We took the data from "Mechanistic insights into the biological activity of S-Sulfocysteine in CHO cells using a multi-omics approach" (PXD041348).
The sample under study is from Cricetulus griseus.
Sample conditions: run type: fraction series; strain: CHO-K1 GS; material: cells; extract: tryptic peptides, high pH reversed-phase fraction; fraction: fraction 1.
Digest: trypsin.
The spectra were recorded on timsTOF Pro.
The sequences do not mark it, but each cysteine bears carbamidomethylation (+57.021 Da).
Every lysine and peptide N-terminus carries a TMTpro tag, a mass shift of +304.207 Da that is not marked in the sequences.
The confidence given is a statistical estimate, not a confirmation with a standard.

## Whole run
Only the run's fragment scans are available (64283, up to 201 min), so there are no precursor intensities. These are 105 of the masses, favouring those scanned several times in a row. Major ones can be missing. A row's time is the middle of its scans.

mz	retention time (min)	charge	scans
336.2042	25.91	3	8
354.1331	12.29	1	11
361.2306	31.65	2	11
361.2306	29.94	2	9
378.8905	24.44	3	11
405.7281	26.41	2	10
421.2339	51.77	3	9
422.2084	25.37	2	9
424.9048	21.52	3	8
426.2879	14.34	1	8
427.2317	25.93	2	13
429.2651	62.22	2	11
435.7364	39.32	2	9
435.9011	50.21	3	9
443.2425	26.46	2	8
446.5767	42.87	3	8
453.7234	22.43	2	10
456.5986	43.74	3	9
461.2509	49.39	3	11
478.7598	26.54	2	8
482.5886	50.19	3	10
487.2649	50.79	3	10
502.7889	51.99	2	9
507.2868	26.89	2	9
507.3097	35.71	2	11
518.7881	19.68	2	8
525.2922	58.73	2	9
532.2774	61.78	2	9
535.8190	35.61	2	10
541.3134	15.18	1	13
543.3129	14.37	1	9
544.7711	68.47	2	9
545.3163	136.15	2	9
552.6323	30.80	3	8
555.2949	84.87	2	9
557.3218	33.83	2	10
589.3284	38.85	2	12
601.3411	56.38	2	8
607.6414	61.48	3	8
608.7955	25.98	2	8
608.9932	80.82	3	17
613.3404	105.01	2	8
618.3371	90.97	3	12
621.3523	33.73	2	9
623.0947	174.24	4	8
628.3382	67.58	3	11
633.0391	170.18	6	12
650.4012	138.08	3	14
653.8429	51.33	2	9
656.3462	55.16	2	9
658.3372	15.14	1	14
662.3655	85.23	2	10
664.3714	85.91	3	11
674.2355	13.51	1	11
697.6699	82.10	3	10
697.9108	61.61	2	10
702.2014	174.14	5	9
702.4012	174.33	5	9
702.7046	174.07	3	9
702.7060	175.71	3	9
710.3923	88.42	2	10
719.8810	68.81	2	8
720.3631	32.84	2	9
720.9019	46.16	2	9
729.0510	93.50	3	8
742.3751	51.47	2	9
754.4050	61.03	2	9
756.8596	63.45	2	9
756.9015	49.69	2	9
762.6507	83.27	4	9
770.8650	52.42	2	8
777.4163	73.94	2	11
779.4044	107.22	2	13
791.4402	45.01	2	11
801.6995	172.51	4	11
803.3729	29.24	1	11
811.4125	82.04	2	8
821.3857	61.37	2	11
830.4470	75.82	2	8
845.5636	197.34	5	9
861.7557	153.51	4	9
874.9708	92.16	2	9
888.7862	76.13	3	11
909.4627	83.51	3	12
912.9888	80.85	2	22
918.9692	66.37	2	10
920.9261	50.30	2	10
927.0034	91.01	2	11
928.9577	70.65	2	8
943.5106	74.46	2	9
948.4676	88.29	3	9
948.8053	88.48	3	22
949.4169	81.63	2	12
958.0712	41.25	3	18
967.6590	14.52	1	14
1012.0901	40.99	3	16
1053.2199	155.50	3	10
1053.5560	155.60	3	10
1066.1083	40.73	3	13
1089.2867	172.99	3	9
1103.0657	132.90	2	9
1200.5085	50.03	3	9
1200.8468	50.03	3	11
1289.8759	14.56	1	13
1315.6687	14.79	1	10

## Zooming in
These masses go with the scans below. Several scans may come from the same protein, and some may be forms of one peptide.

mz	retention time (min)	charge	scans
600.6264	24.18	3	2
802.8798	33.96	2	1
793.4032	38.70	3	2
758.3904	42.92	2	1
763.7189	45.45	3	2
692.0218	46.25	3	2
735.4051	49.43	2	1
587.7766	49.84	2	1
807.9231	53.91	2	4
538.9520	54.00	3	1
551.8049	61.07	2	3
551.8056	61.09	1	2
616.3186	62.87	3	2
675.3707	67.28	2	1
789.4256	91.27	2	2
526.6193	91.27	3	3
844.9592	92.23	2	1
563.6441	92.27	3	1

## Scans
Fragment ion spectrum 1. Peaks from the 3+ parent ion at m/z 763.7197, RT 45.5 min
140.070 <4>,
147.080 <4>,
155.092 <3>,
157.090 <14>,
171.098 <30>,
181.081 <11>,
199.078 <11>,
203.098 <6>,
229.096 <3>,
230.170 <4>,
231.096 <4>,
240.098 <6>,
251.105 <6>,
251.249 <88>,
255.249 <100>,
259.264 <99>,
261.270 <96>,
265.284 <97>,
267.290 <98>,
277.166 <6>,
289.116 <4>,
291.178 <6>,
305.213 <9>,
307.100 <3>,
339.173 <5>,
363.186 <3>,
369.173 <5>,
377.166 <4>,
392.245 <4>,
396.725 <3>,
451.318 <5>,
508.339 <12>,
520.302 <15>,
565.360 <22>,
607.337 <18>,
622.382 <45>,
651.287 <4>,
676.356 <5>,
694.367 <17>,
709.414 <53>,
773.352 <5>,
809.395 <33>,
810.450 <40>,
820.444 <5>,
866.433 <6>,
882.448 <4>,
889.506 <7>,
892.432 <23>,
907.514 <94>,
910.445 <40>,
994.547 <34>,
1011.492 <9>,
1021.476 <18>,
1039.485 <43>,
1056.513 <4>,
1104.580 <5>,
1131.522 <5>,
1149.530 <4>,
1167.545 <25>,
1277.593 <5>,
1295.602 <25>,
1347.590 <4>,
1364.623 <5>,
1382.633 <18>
Possible identities:
1) SQSSDTEQQSPTSGGGK: 0.99
Protein: Eukaryotic translation initiation factor 4B (Eif4b, G3IH96)
Matched peaks: 907.514 [y(7)]; 709.414 [y(5)]; 622.382 [y(4)]; 1039.485 [b(7)]; 910.445 [b(6)]; 994.547 [y(8)]; 809.395 [b(5)]; 1295.602 [b(9)]; 1167.545 [b(8)]; 892.432 [b(6)-H2O]; 565.360 [y(3)]; 1021.476 [b(7)-H2O]; 607.337 [b(3)]; 1382.633 [b(10)]; 694.367 [b(4)]; 520.302 [b(2)]; 508.339 [y(2)]; 305.213 [intact tag]; 1011.492 [a(7)]; 889.506 [y(7)-H2O]; 451.318 [y(1)]; 1277.593 [b(9)-H2O]; 676.356 [b(4)-H2O]; 1364.623 [b(10)-H2O]; 392.245 [b(1)]; 1149.530 [b(8)-H2O]; 882.448 [a(6)]; 231.096 [int TE]; 396.725 [y(6)-H2O 2+]

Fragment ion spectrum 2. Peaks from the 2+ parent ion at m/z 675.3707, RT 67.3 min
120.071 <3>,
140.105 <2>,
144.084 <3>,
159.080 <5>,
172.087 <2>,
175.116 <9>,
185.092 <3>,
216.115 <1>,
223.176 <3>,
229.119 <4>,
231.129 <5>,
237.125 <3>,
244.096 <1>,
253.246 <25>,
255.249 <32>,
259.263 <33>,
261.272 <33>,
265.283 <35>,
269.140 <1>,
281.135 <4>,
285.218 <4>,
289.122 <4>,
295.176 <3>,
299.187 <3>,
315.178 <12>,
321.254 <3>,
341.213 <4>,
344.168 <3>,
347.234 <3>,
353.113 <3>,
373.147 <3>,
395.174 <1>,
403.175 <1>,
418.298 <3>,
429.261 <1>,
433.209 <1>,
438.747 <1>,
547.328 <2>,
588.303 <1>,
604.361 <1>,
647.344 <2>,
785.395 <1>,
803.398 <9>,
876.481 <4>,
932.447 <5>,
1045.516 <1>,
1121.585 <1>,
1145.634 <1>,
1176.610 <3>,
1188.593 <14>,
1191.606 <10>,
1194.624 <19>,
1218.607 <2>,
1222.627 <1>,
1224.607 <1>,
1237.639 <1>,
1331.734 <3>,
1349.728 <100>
Possible identities:
1) LEGASGGIGER: 0.90
Protein: LOW QUALITY PROTEIN: PAX3- and PAX7-binding protein 1 isoform X2 (Paxbp1, A0A9J7JI55)
Matched peaks: 1349.728 [prec]; 175.116 [y(1)]; 803.398 [y(9)]; 932.447 [y(10)]; 876.481 [b(7)]; 418.298 [b(1)]; 785.395 [y(9)-H2O]; 604.361 [b(3)]; 588.303 [y(6)]

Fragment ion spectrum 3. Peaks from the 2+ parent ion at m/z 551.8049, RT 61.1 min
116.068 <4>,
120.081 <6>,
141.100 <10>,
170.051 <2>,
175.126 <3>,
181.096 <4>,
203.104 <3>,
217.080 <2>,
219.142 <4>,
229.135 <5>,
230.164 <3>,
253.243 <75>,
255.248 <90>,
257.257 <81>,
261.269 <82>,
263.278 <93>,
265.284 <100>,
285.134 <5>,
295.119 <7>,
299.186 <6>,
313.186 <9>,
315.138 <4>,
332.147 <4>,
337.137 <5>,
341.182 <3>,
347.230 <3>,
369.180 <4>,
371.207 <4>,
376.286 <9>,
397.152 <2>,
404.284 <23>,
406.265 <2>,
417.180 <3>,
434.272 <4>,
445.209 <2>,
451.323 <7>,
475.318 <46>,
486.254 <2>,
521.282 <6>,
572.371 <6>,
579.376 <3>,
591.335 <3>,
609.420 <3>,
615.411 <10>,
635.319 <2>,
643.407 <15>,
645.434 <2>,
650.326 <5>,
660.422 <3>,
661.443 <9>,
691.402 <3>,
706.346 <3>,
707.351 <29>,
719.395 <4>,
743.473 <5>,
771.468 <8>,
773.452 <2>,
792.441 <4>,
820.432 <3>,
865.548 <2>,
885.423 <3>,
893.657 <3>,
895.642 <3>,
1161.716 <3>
Possible identities:
1) VAPAQPSE: 0.55
Protein: Eukaryotic translation initiation factor 4B (Eif4b, G3IH96), if the peptide is right
Matched peaks: 475.318 [b(2)]; 404.284 [b(1)]; 643.407 [b(4)]; 615.411 [a(4)]; 376.286 [a(1)]; 771.468 [b(5)]; 572.371 [b(3)]; 743.473 [a(5)]; 332.147 [y(3)]; 217.080 [y(2)-H2O]

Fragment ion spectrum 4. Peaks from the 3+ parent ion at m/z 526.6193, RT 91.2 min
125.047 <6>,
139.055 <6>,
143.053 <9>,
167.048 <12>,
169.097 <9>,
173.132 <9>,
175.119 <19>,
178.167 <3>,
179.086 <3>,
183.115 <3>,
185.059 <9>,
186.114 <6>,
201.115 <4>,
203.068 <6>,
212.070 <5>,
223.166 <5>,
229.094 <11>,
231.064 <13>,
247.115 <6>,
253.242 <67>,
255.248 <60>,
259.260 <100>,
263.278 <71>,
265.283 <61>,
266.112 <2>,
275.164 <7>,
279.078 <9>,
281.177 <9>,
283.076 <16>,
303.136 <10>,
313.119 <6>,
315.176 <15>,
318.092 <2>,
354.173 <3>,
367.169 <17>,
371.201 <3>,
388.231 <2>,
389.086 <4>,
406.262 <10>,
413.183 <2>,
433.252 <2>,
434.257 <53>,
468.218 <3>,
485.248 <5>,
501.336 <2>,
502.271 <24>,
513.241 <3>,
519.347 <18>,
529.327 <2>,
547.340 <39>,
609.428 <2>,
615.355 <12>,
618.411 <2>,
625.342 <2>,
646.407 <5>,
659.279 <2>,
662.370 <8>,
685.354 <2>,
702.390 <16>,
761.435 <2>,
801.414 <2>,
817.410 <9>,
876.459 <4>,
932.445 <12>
Possible identities:
1) ELVDDSINNVR: 0.99
Protein: Protein-L-isoaspartate O-methyltransferase (H671_2g5640, A0A061IK25)
Matched peaks: 434.257 [b(1)]; 547.340 [b(2)]; 502.271 [y(4)]; 175.119 [y(1)]; 519.347 [a(2)]; 702.390 [y(6)]; 615.355 [y(5)]; 932.445 [y(8)]; 406.262 [a(1)]; 817.410 [y(7)]; 485.248 [y(4)-NH3]; 646.407 [b(3)]; 876.459 [b(5)]; 371.201 [y(3)-NH3]; 618.411 [a(3)]; 761.435 [b(4)]; 529.327 [b(2)-H2O]; 685.354 [y(6)-NH3]; 388.231 [y(3)]; 318.092 [int DDS]

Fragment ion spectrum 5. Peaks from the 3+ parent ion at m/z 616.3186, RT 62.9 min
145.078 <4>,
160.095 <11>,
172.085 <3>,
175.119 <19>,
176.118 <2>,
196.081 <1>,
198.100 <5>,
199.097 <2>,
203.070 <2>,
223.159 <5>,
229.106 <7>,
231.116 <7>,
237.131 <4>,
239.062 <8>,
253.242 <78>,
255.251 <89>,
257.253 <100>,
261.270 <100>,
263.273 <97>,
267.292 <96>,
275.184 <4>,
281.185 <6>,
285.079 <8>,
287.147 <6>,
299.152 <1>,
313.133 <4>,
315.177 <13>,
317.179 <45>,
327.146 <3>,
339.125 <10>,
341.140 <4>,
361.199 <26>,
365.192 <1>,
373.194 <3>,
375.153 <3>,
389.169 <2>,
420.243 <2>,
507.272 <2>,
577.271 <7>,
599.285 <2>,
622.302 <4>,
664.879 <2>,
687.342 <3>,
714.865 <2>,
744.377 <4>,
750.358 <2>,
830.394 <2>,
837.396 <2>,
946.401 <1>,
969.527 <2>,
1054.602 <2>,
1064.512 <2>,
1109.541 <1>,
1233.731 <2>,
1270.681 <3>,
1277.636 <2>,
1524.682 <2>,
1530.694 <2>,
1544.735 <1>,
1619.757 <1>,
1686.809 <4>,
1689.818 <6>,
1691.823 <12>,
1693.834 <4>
Possible identities:
1) DSDKTDTDWR: 0.90
Protein: Eukaryotic translation initiation factor 4B (Eif4b, G3IH96)
Matched peaks: 361.199 [y(2)]; 175.119 [y(1)]; 577.271 [y(4)]; 622.302 [b(3)]; 1270.681 [b(6)]; 507.272 [b(2)]; 420.243 [b(1)]; 1054.602 [b(4)]

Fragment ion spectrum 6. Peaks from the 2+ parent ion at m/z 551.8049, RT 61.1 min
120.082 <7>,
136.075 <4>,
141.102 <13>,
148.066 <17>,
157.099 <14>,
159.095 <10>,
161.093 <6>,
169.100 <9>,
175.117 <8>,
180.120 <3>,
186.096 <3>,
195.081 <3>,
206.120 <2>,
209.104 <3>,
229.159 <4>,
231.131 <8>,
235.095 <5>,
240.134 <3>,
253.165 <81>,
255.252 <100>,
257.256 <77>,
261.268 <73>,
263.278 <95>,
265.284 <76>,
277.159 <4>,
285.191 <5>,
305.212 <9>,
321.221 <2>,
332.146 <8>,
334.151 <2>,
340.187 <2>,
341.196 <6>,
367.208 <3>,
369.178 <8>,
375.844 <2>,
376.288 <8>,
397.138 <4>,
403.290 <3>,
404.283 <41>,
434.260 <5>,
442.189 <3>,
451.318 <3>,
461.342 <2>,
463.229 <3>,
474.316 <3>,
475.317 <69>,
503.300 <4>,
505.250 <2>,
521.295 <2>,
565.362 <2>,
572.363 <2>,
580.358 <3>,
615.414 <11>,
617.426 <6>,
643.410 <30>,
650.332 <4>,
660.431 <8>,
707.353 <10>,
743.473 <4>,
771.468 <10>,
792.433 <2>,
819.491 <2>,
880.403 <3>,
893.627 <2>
Possible identities:
1) VAPAQPSE: 0.99
Protein: Eukaryotic translation initiation factor 4B (Eif4b, G3IH96)
Matched peaks: 475.317 [b(2)]; 404.283 [b(1)]; 643.410 [b(4)]; 615.414 [a(4)]; 771.468 [b(5)]; 305.212 [intact tag]; 332.146 [y(3)]; 376.288 [a(1)]; 235.095 [y(2)]; 743.473 [a(5)]; 442.189 [y(4)-H2O]

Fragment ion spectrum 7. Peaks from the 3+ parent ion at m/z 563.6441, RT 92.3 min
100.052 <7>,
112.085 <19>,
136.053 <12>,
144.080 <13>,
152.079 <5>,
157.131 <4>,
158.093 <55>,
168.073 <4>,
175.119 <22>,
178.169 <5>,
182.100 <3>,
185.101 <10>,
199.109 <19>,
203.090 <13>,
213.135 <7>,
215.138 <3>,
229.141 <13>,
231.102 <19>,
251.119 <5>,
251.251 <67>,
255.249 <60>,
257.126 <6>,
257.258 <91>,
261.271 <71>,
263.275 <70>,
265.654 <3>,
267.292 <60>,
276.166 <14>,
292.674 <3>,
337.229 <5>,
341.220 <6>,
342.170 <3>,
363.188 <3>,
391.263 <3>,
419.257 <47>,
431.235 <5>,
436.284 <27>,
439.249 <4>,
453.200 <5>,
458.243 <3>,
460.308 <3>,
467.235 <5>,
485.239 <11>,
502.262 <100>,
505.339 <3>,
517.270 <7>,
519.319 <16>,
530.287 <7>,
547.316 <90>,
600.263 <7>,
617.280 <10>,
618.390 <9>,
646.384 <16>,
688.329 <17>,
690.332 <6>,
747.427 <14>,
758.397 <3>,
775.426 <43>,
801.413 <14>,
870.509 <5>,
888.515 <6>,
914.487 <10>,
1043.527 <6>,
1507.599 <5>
Possible identities:
1) NQVELIADPETR: 0.99
Protein: Bifunctional polynucleotide phosphatase/kinase (Pnkp, G3I715)
Matched peaks: 502.262 [y(4)]; 547.316 [b(2)]; 158.093 [y(1)-NH3]; 419.257 [b(1)]; 775.426 [b(4)]; 175.119 [y(1)]; 688.329 [y(6)]; 519.319 [a(2)]; 646.384 [b(3)]; 801.413 [y(7)]; 276.166 [y(2)]; 747.427 [a(4)]; 485.239 [y(4)-NH3]; 914.487 [y(8)]; 618.390 [a(3)]; 530.287 [b(2)-NH3]; 600.263 [y(5)-NH3]; 1043.527 [y(9)]; 888.515 [b(5)]; 870.509 [b(5)-H2O]; 758.397 [b(4)-NH3]; 391.263 [a(1)]

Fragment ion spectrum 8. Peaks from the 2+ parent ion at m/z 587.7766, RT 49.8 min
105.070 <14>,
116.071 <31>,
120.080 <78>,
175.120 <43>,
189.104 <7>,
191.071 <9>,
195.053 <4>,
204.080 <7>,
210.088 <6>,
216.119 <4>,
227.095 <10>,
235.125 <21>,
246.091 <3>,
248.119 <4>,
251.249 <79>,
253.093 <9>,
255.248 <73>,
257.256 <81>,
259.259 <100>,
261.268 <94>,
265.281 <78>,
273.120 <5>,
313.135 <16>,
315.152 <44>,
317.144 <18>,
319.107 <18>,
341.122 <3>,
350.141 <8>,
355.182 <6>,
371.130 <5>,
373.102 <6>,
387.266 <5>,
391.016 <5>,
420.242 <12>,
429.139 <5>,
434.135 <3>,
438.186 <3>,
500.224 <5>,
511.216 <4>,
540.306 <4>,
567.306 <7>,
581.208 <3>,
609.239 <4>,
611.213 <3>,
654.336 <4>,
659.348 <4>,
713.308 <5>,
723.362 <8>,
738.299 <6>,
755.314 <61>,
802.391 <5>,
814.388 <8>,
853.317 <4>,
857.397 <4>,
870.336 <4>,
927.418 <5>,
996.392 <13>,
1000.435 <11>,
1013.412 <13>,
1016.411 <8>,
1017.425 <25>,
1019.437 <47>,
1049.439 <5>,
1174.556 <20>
Possible identities:
1) DFSCADR: 0.95
Protein: Bifunctional polynucleotide phosphatase/kinase (Pnkp, G3I715)
Matched peaks: 120.080 [immonium F]; 755.314 [y(6)]; 175.120 [y(1)]; 1174.556 [prec]; 420.242 [b(1)]; 1000.435 [b(6)]; 814.388 [b(4)]; 567.306 [b(2)]; 738.299 [y(6)-NH3]; 273.120 [y(2)-NH3]; 654.336 [b(3)]

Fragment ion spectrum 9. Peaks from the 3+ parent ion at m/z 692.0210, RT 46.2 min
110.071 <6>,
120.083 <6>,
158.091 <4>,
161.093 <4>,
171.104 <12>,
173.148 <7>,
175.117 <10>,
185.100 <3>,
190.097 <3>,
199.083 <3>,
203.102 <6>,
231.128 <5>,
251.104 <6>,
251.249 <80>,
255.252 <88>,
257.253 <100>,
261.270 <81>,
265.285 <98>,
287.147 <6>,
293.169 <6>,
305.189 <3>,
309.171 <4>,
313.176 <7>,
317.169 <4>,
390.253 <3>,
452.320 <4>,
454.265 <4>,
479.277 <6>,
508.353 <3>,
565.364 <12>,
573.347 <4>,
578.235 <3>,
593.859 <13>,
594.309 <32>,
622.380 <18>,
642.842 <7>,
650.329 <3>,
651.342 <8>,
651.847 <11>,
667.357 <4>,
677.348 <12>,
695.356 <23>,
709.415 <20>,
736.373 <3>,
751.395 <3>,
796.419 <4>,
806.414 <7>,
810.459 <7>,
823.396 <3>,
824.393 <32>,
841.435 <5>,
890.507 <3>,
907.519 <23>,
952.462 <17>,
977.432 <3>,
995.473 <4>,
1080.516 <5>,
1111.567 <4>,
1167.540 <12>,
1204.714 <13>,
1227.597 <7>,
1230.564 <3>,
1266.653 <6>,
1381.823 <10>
Relative to scan 1, the neutral mass is about 215.10 Da lighter. The peaks in common include scan 1's y(3), y(4), y(5) and y(7). Moved by the same mass: scan 1's b(4) to 479.277 (b(2) here), b(5) to 594.309 (b(3) here), b(6) to 695.356 (b(4) here), b(7) to 824.393 (b(5) here), b(8) to 952.462 (b(6) here).
Possible identities:
1) SSDTEQQSPTSGGGK: 0.99
Protein: Eukaryotic translation initiation factor 4B (Eif4b, G3IH96)
Matched peaks: 594.309 [b(3)]; 824.393 [b(5)]; 695.356 [b(4)]; 907.519 [y(7)]; 709.415 [y(5)]; 622.380 [y(4)]; 952.462 [b(6)]; 677.348 [b(4)-H2O]; 1167.540 [b(8)]; 565.364 [y(3)]; 810.459 [y(6)]; 479.277 [b(2)]; 1080.516 [b(7)]; 667.357 [a(4)]; 454.265 [y(7) 2+]; 890.507 [y(7)-NH3]

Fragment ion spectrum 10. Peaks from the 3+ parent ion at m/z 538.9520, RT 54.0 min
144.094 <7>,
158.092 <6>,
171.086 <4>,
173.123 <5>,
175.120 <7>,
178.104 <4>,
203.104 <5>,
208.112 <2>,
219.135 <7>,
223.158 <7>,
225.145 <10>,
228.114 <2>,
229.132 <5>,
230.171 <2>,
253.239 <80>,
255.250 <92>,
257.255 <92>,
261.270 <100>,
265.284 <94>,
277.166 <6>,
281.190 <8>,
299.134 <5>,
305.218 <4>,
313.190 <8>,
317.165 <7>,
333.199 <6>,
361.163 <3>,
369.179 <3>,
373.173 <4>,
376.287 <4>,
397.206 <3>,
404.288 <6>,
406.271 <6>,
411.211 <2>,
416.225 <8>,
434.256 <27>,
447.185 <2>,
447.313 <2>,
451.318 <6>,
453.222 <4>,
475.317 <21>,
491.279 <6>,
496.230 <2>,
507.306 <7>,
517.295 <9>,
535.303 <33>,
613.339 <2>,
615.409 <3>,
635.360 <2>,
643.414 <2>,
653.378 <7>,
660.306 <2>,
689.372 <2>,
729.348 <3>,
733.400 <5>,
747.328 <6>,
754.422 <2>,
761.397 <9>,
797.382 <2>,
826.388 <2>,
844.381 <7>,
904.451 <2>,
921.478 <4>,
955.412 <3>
Relative to scan 6, this peptide measures about 512.24 Da heavier. Shared peaks include scan 6's b(1), b(2) and b(4). Moved by the same mass: scan 6's y(2) to 747.328 (y(7) here), y(3) to 844.381 (y(8) here).
Possible identities:
1) VAPAQPSEDGPSR: 0.90
Protein: Eukaryotic translation initiation factor 4B (Eif4b, G3IH96)
Matched peaks: 475.317 [b(2)]; 416.225 [y(4)]; 175.120 [y(1)]; 844.381 [y(8)]; 404.288 [b(1)]; 158.092 [y(1)-NH3]; 747.328 [y(7)]; 305.218 [intact tag]; 376.287 [a(1)]; 955.412 [y(9)-NH3]; 643.414 [b(4)]; 660.306 [y(6)]

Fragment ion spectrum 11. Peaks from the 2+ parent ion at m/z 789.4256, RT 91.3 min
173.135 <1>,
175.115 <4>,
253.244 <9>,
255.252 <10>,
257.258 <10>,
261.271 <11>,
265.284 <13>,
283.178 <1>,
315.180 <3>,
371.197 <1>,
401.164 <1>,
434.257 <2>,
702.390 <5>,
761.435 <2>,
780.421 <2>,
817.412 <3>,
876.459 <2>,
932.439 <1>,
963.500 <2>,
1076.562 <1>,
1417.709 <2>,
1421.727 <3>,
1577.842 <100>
The same neutral mass as scan 4, at another charge and at about the same time. The peaks in common include scan 4's b(1), b(4), b(5), y(6), y(7) and y(8).
Possible identities:
1) ELVDDSINNVR: 0.90
Protein: Protein-L-isoaspartate O-methyltransferase (H671_2g5640, A0A061IK25)
Matched peaks: 1577.842 [prec]; 702.390 [y(6)]; 817.412 [y(7)]; 780.421 [prec-H2O 2+]; 761.435 [b(4)]; 876.459 [b(5)]; 963.500 [b(6)]; 434.257 [b(1)]; 371.197 [y(3)-NH3]; 932.439 [y(8)]; 1076.562 [b(7)]

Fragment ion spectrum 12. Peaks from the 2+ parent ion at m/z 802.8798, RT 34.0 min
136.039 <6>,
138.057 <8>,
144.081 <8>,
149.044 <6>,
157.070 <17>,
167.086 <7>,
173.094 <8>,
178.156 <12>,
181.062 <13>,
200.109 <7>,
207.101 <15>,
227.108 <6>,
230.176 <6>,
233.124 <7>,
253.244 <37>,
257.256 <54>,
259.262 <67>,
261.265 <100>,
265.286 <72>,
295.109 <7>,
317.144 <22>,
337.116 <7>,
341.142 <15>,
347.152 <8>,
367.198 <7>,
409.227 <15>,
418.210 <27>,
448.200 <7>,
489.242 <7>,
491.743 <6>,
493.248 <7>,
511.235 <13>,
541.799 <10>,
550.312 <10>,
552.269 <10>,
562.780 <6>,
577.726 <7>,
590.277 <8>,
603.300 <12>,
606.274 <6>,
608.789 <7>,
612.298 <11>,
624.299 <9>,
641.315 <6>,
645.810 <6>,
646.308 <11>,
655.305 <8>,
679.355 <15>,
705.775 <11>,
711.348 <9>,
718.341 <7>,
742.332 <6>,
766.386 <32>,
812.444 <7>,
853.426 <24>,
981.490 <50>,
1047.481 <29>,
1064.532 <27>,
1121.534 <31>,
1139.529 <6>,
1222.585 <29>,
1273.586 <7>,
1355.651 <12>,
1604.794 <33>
Possible identities:
1) TGSESSQTGTSATS: 0.99
Protein: Eukaryotic translation initiation factor 4B (Eif4b, G3IH96)
Matched peaks: 981.490 [b(7)]; 766.386 [b(5)]; 1121.534 [b(9)-H2O]; 1222.585 [b(10)-H2O]; 1064.532 [b(8)-H2O]; 853.426 [b(6)]; 317.144 [int SQT]; 207.101 [y(2)]; 679.355 [b(4)]; 550.312 [b(3)]; 347.152 [y(4)-H2O]; 448.200 [y(5)-H2O]; 1139.529 [b(9)]; 606.274 [y(7)-H2O]

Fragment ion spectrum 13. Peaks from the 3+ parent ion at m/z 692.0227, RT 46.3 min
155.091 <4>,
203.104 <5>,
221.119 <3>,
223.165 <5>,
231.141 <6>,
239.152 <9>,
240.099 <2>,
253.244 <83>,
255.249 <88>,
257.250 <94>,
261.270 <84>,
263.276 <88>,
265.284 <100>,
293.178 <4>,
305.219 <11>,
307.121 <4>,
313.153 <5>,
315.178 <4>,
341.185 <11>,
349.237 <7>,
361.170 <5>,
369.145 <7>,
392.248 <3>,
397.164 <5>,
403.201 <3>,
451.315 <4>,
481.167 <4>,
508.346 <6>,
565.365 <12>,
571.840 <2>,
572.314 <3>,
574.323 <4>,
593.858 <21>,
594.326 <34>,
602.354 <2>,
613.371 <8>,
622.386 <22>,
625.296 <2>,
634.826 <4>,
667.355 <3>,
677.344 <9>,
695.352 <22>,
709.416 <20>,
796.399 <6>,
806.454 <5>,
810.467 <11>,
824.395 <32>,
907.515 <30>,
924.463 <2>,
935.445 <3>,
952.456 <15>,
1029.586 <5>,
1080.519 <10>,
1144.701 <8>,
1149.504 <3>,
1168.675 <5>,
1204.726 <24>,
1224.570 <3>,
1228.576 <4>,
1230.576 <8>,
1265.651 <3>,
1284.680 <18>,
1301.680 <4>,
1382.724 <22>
The same precursor as scan 9 and at about the same time. The peaks in common include scan 9's b(5), b(6), b(7), y(3), y(4), y(5), y(6) and y(7).
Possible identities:
1) SSDTEQQSPTSGGGK: 0.99
Protein: Eukaryotic translation initiation factor 4B (Eif4b, G3IH96)
Matched peaks: 824.395 [b(5)]; 907.515 [y(7)]; 622.386 [y(4)]; 695.352 [b(4)]; 709.416 [y(5)]; 952.456 [b(6)]; 565.365 [y(3)]; 810.467 [y(6)]; 1080.519 [b(7)]; 677.344 [b(4)-H2O]; 796.399 [a(5)]; 508.346 [y(2)]; 451.315 [y(1)]; 935.445 [b(6)-NH3]; 392.248 [b(1)]; 667.355 [a(4)]; 924.463 [a(6)]

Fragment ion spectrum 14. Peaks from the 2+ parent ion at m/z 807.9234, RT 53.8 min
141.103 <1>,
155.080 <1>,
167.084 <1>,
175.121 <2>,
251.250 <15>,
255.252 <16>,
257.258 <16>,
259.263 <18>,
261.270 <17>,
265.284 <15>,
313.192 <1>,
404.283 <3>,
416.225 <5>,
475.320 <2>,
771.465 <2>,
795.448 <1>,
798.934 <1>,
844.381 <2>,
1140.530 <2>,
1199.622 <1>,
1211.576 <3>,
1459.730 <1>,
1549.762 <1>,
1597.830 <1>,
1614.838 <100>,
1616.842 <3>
The same neutral mass as scan 10, in a different charge state and at about the same time. The peaks in common include scan 10's b(1), b(2), y(1), y(4) and y(8).
Possible identities:
1) VAPAQPSEDGPSR: 0.90
Protein: Eukaryotic translation initiation factor 4B (Eif4b, G3IH96)
Matched peaks: 1614.838 [prec]; 416.225 [y(4)]; 404.283 [b(1)]; 1211.576 [y(12)]; 175.121 [y(1)]; 1140.530 [y(11)]; 844.381 [y(8)]; 771.465 [b(5)]; 475.320 [b(2)]; 1199.622 [b(9)]

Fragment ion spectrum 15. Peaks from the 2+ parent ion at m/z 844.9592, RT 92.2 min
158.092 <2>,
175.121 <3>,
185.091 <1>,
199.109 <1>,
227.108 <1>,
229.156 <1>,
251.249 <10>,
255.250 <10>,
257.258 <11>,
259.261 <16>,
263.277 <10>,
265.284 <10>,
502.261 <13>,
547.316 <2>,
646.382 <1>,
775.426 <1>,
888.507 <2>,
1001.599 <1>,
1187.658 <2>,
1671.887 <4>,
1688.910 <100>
Same neutral mass as scan 7, at another charge and at about the same time. Shared peaks include scan 7's b(2), b(3), b(4), b(5), y(1) and y(4).
Possible identities:
1) NQVELIADPETR: 0.90
Protein: Bifunctional polynucleotide phosphatase/kinase (Pnkp, G3I715)
Matched peaks: 1688.910 [prec]; 502.261 [y(4)]; 175.121 [y(1)]; 1187.658 [b(8)]; 158.092 [y(1)-NH3]; 888.507 [b(5)]; 547.316 [b(2)]; 646.382 [b(3)]; 775.426 [b(4)]; 1001.599 [b(6)]

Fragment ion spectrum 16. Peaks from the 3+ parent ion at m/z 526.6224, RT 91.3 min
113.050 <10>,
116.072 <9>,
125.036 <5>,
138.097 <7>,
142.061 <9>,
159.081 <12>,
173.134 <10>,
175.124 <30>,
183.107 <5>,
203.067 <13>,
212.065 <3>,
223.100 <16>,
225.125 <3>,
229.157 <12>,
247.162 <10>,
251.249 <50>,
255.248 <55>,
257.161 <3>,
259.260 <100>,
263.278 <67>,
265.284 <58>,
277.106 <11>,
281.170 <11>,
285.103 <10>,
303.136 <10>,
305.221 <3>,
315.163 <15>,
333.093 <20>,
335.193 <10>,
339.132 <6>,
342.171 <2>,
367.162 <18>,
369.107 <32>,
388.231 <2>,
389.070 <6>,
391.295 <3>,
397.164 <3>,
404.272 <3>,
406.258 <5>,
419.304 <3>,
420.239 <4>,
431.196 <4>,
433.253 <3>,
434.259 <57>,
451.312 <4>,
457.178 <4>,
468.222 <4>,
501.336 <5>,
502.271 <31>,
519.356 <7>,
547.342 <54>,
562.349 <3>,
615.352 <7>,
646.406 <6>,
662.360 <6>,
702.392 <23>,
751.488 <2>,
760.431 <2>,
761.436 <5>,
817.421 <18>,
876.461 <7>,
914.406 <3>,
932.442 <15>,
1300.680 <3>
The same neutral mass as scan 11, in a different charge state and at about the same time. Recurring here: scan 11's b(1), b(4), b(5), y(6), y(7) and y(8).
Possible identities:
1) ELVDDSINNVR: 0.99
Protein: Protein-L-isoaspartate O-methyltransferase (H671_2g5640, A0A061IK25)
Matched peaks: 434.259 [b(1)]; 547.342 [b(2)]; 502.271 [y(4)]; 702.392 [y(6)]; 817.421 [y(7)]; 932.442 [y(8)]; 876.461 [b(5)]; 519.356 [a(2)]; 615.352 [y(5)]; 646.406 [b(3)]; 761.436 [b(4)]; 406.258 [a(1)]; 257.161 [y(2)-NH3]; 388.231 [y(3)]

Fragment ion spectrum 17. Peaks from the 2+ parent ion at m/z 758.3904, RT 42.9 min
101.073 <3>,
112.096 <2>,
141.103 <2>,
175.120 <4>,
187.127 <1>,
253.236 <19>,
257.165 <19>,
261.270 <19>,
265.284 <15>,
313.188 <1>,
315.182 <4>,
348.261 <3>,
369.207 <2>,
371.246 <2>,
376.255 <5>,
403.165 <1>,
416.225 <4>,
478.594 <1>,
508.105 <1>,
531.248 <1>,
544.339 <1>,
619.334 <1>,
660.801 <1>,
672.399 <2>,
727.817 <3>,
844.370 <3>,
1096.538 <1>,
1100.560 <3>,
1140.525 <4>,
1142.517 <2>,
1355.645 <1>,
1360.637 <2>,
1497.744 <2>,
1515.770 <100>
Against scan 14, this peptide measures about 99.07 Da lighter. Recurring here: that scan's y(1), y(4), y(8) and y(11). Shifted by that mass: scan 14's b(2) to 376.255 (b(1) here), b(5) to 672.399 (b(4) here), b(9) to 1100.560 (b(8) here).
Possible identities:
1) APAQPSEDGPSR: 0.90
Protein: Eukaryotic translation initiation factor 4B (Eif4b, G3IH96)
Matched peaks: 1515.770 [prec]; 376.255 [b(1)]; 175.120 [y(1)]; 416.225 [y(4)]; 1140.525 [y(11)]; 1100.560 [b(8)]; 844.370 [y(8)]; 348.261 [a(1)]; 672.399 [b(4)]; 531.248 [y(5)]; 544.339 [b(3)]

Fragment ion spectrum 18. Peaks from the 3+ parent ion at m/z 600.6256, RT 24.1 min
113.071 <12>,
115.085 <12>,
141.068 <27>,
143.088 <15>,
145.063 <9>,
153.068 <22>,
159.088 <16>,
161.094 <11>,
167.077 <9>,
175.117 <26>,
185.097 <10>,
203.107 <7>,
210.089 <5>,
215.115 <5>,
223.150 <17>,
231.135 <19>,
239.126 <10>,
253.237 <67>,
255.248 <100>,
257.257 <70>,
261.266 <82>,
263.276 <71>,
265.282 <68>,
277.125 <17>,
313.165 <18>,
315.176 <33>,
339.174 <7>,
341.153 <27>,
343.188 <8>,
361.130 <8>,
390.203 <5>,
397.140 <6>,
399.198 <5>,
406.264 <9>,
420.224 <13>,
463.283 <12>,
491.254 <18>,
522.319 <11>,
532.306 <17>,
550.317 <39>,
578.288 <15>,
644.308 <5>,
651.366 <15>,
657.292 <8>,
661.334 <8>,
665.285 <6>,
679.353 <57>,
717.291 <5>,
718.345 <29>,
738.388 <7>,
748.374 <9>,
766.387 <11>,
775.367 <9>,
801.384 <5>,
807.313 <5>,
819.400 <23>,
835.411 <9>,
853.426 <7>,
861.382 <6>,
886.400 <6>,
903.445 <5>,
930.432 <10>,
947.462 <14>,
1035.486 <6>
Relative to scan 12, the neutral mass is about 195.11 Da heavier. Recurring here: that scan's b(3), b(4), b(5) and b(6).
Possible identities:
1) TGSESSQTGT[Dehydrated]SATSGR: 0.85
Protein: Eukaryotic translation initiation factor 4B (Eif4b, G3IH96)
Matched peaks: 679.353 [b(4)]; 550.317 [b(3)]; 718.345 [y(8)]; 175.117 [y(1)]; 819.400 [y(9)]; 491.254 [y(5)]; 532.306 [b(3)-H2O]; 578.288 [y(6)]; 651.366 [a(4)]; 947.462 [y(10)]; 420.224 [y(4)]; 463.283 [b(2)]; 766.387 [b(5)]; 522.319 [a(3)]; 930.432 [y(10)-NH3]; 748.374 [b(5)-H2O]; 835.411 [b(6)-H2O]; 406.264 [b(1)]; 661.334 [y(7)]; 853.426 [b(6)]; 215.115 [y(2)-NH3]; 644.308 [y(7)-NH3]; 801.384 [y(9)-H2O]

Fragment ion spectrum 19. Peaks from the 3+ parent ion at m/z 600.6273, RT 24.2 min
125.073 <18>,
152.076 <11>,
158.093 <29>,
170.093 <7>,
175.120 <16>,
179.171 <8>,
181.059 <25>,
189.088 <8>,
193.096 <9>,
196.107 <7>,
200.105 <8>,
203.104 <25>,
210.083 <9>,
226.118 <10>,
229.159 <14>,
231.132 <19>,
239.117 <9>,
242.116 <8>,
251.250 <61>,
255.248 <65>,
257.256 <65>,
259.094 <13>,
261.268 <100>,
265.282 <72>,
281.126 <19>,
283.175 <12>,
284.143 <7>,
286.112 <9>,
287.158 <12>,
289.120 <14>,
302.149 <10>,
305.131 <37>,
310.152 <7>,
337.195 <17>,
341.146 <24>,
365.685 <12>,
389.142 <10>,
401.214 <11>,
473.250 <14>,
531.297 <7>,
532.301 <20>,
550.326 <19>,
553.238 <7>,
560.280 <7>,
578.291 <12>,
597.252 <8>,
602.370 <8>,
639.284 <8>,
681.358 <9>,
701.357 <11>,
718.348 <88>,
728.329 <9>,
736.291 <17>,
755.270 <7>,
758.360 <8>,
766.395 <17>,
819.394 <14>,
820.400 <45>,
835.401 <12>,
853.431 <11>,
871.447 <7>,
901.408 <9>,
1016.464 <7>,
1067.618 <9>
Same precursor as scan 18 and at about the same time. A modification may sit on another residue here, which would move the fragments between the two sites. Recurring here: that scan's b(3), b(5), b(6), y(1), y(8) and y(9).
Possible identities:
1) TGSESSQTGTSAT[Dehydrated]SGR: 0.50
2) TGSESSQTGT[Dehydrated]SATSGR: 0.20
3) TGSESSQTGTSATS[Dehydrated]GR: 0.10
Protein: Eukaryotic translation initiation factor 4B (Eif4b, G3IH96)
Matched peaks, taking the likeliest candidate: 718.348 [y(8)]; 158.093 [y(1)-NH3]; 532.301 [b(3)-H2O]; 550.326 [b(3)]; 766.395 [b(5)]; 175.120 [y(1)]; 819.394 [y(9)]; 473.250 [y(5)]; 835.401 [b(6)-H2O]; 853.431 [b(6)]; 302.149 [y(3)-NH3]; 193.096 [y(4)-NH3 2+]; 242.116 [int SAT[Dehydrated]]; 1016.464 [y(11)-H2O]; 560.280 [y(6)]

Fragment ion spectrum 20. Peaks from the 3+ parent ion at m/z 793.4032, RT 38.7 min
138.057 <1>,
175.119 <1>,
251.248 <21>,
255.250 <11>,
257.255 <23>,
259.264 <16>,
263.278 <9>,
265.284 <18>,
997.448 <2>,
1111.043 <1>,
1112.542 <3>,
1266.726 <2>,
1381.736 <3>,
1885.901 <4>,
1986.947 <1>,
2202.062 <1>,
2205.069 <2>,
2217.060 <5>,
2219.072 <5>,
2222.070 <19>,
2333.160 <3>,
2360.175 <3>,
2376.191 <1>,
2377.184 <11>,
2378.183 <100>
Possible identities:
1) STPKEDDSSASTSQSSR: 0.90
Protein: Eukaryotic translation initiation factor 4B (Eif4b, G3IH96)
Matched peaks: 2378.183 [prec]; 1885.901 [y(15)]; 1381.736 [b(7)]; 1266.726 [b(6)]; 997.448 [y(10)]; 175.119 [y(1)]; 1986.947 [y(16)]

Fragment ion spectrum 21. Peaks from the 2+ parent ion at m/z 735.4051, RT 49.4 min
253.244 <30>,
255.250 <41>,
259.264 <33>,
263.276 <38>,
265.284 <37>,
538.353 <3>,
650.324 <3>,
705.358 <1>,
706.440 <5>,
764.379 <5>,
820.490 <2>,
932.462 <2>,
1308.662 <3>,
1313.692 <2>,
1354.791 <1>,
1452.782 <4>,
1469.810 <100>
Possible identities:
1) SEENPASK: 0.90
Protein: Eukaryotic translation initiation factor 4B (Eif4b, G3IH96)
Matched peaks: 1469.810 [prec]; 764.379 [b(4)]; 706.440 [y(4)]; 538.353 [y(2)]; 650.324 [b(3)]; 820.490 [y(5)]; 932.462 [b(6)]

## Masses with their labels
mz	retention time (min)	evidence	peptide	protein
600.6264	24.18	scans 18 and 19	TGSESSQTGT[Dehydrated]SATSGR	Eif4b
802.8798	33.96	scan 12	TGSESSQTGTSATS	Eif4b
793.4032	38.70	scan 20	STPKEDDSSASTSQSSR	Eif4b
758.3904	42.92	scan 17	APAQPSEDGPSR	Eif4b
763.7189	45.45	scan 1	SQSSDTEQQSPTSGGGK	Eif4b
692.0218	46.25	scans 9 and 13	SSDTEQQSPTSGGGK	Eif4b
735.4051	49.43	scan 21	SEENPASK	Eif4b
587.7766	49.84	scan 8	DFSCADR	Pnkp
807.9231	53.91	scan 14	VAPAQPSEDGPSR	Eif4b
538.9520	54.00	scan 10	VAPAQPSEDGPSR	Eif4b
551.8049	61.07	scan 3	VAPAQPSE (uncertain)	Eif4b, if the peptide is right
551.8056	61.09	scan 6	VAPAQPSE	Eif4b
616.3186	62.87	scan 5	DSDKTDTDWR	Eif4b
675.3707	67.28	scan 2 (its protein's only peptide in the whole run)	LEGASGGIGER	Paxbp1 (rests on one peptide)
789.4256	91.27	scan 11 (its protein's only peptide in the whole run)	ELVDDSINNVR	Protein-L-isoaspartate O-methyltransferase (A0A061IK25) (rests on one peptide)
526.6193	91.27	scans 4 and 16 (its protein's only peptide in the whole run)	ELVDDSINNVR	Protein-L-isoaspartate O-methyltransferase (A0A061IK25) (rests on one peptide)
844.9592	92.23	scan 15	NQVELIADPETR	Pnkp
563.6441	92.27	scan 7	NQVELIADPETR	Pnkp

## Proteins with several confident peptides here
- Scans 1, 5, 6, 9, 10, 12, 13, 14, 17, 18, 19, 20 and 21: 10 peptides of Eukaryotic translation initiation factor 4B (Eif4b, G3IH96). These scans cover residues 191-200, 340-356, 420-435, 500-529 and 584-591 of its 616 residues. Scan 3 may belong here too.
- Scans 7, 8 and 15: 2 peptides of Bifunctional polynucleotide phosphatase/kinase (Pnkp, G3I715). These scans cover residues 49-60 and 304-310 of its 522 residues.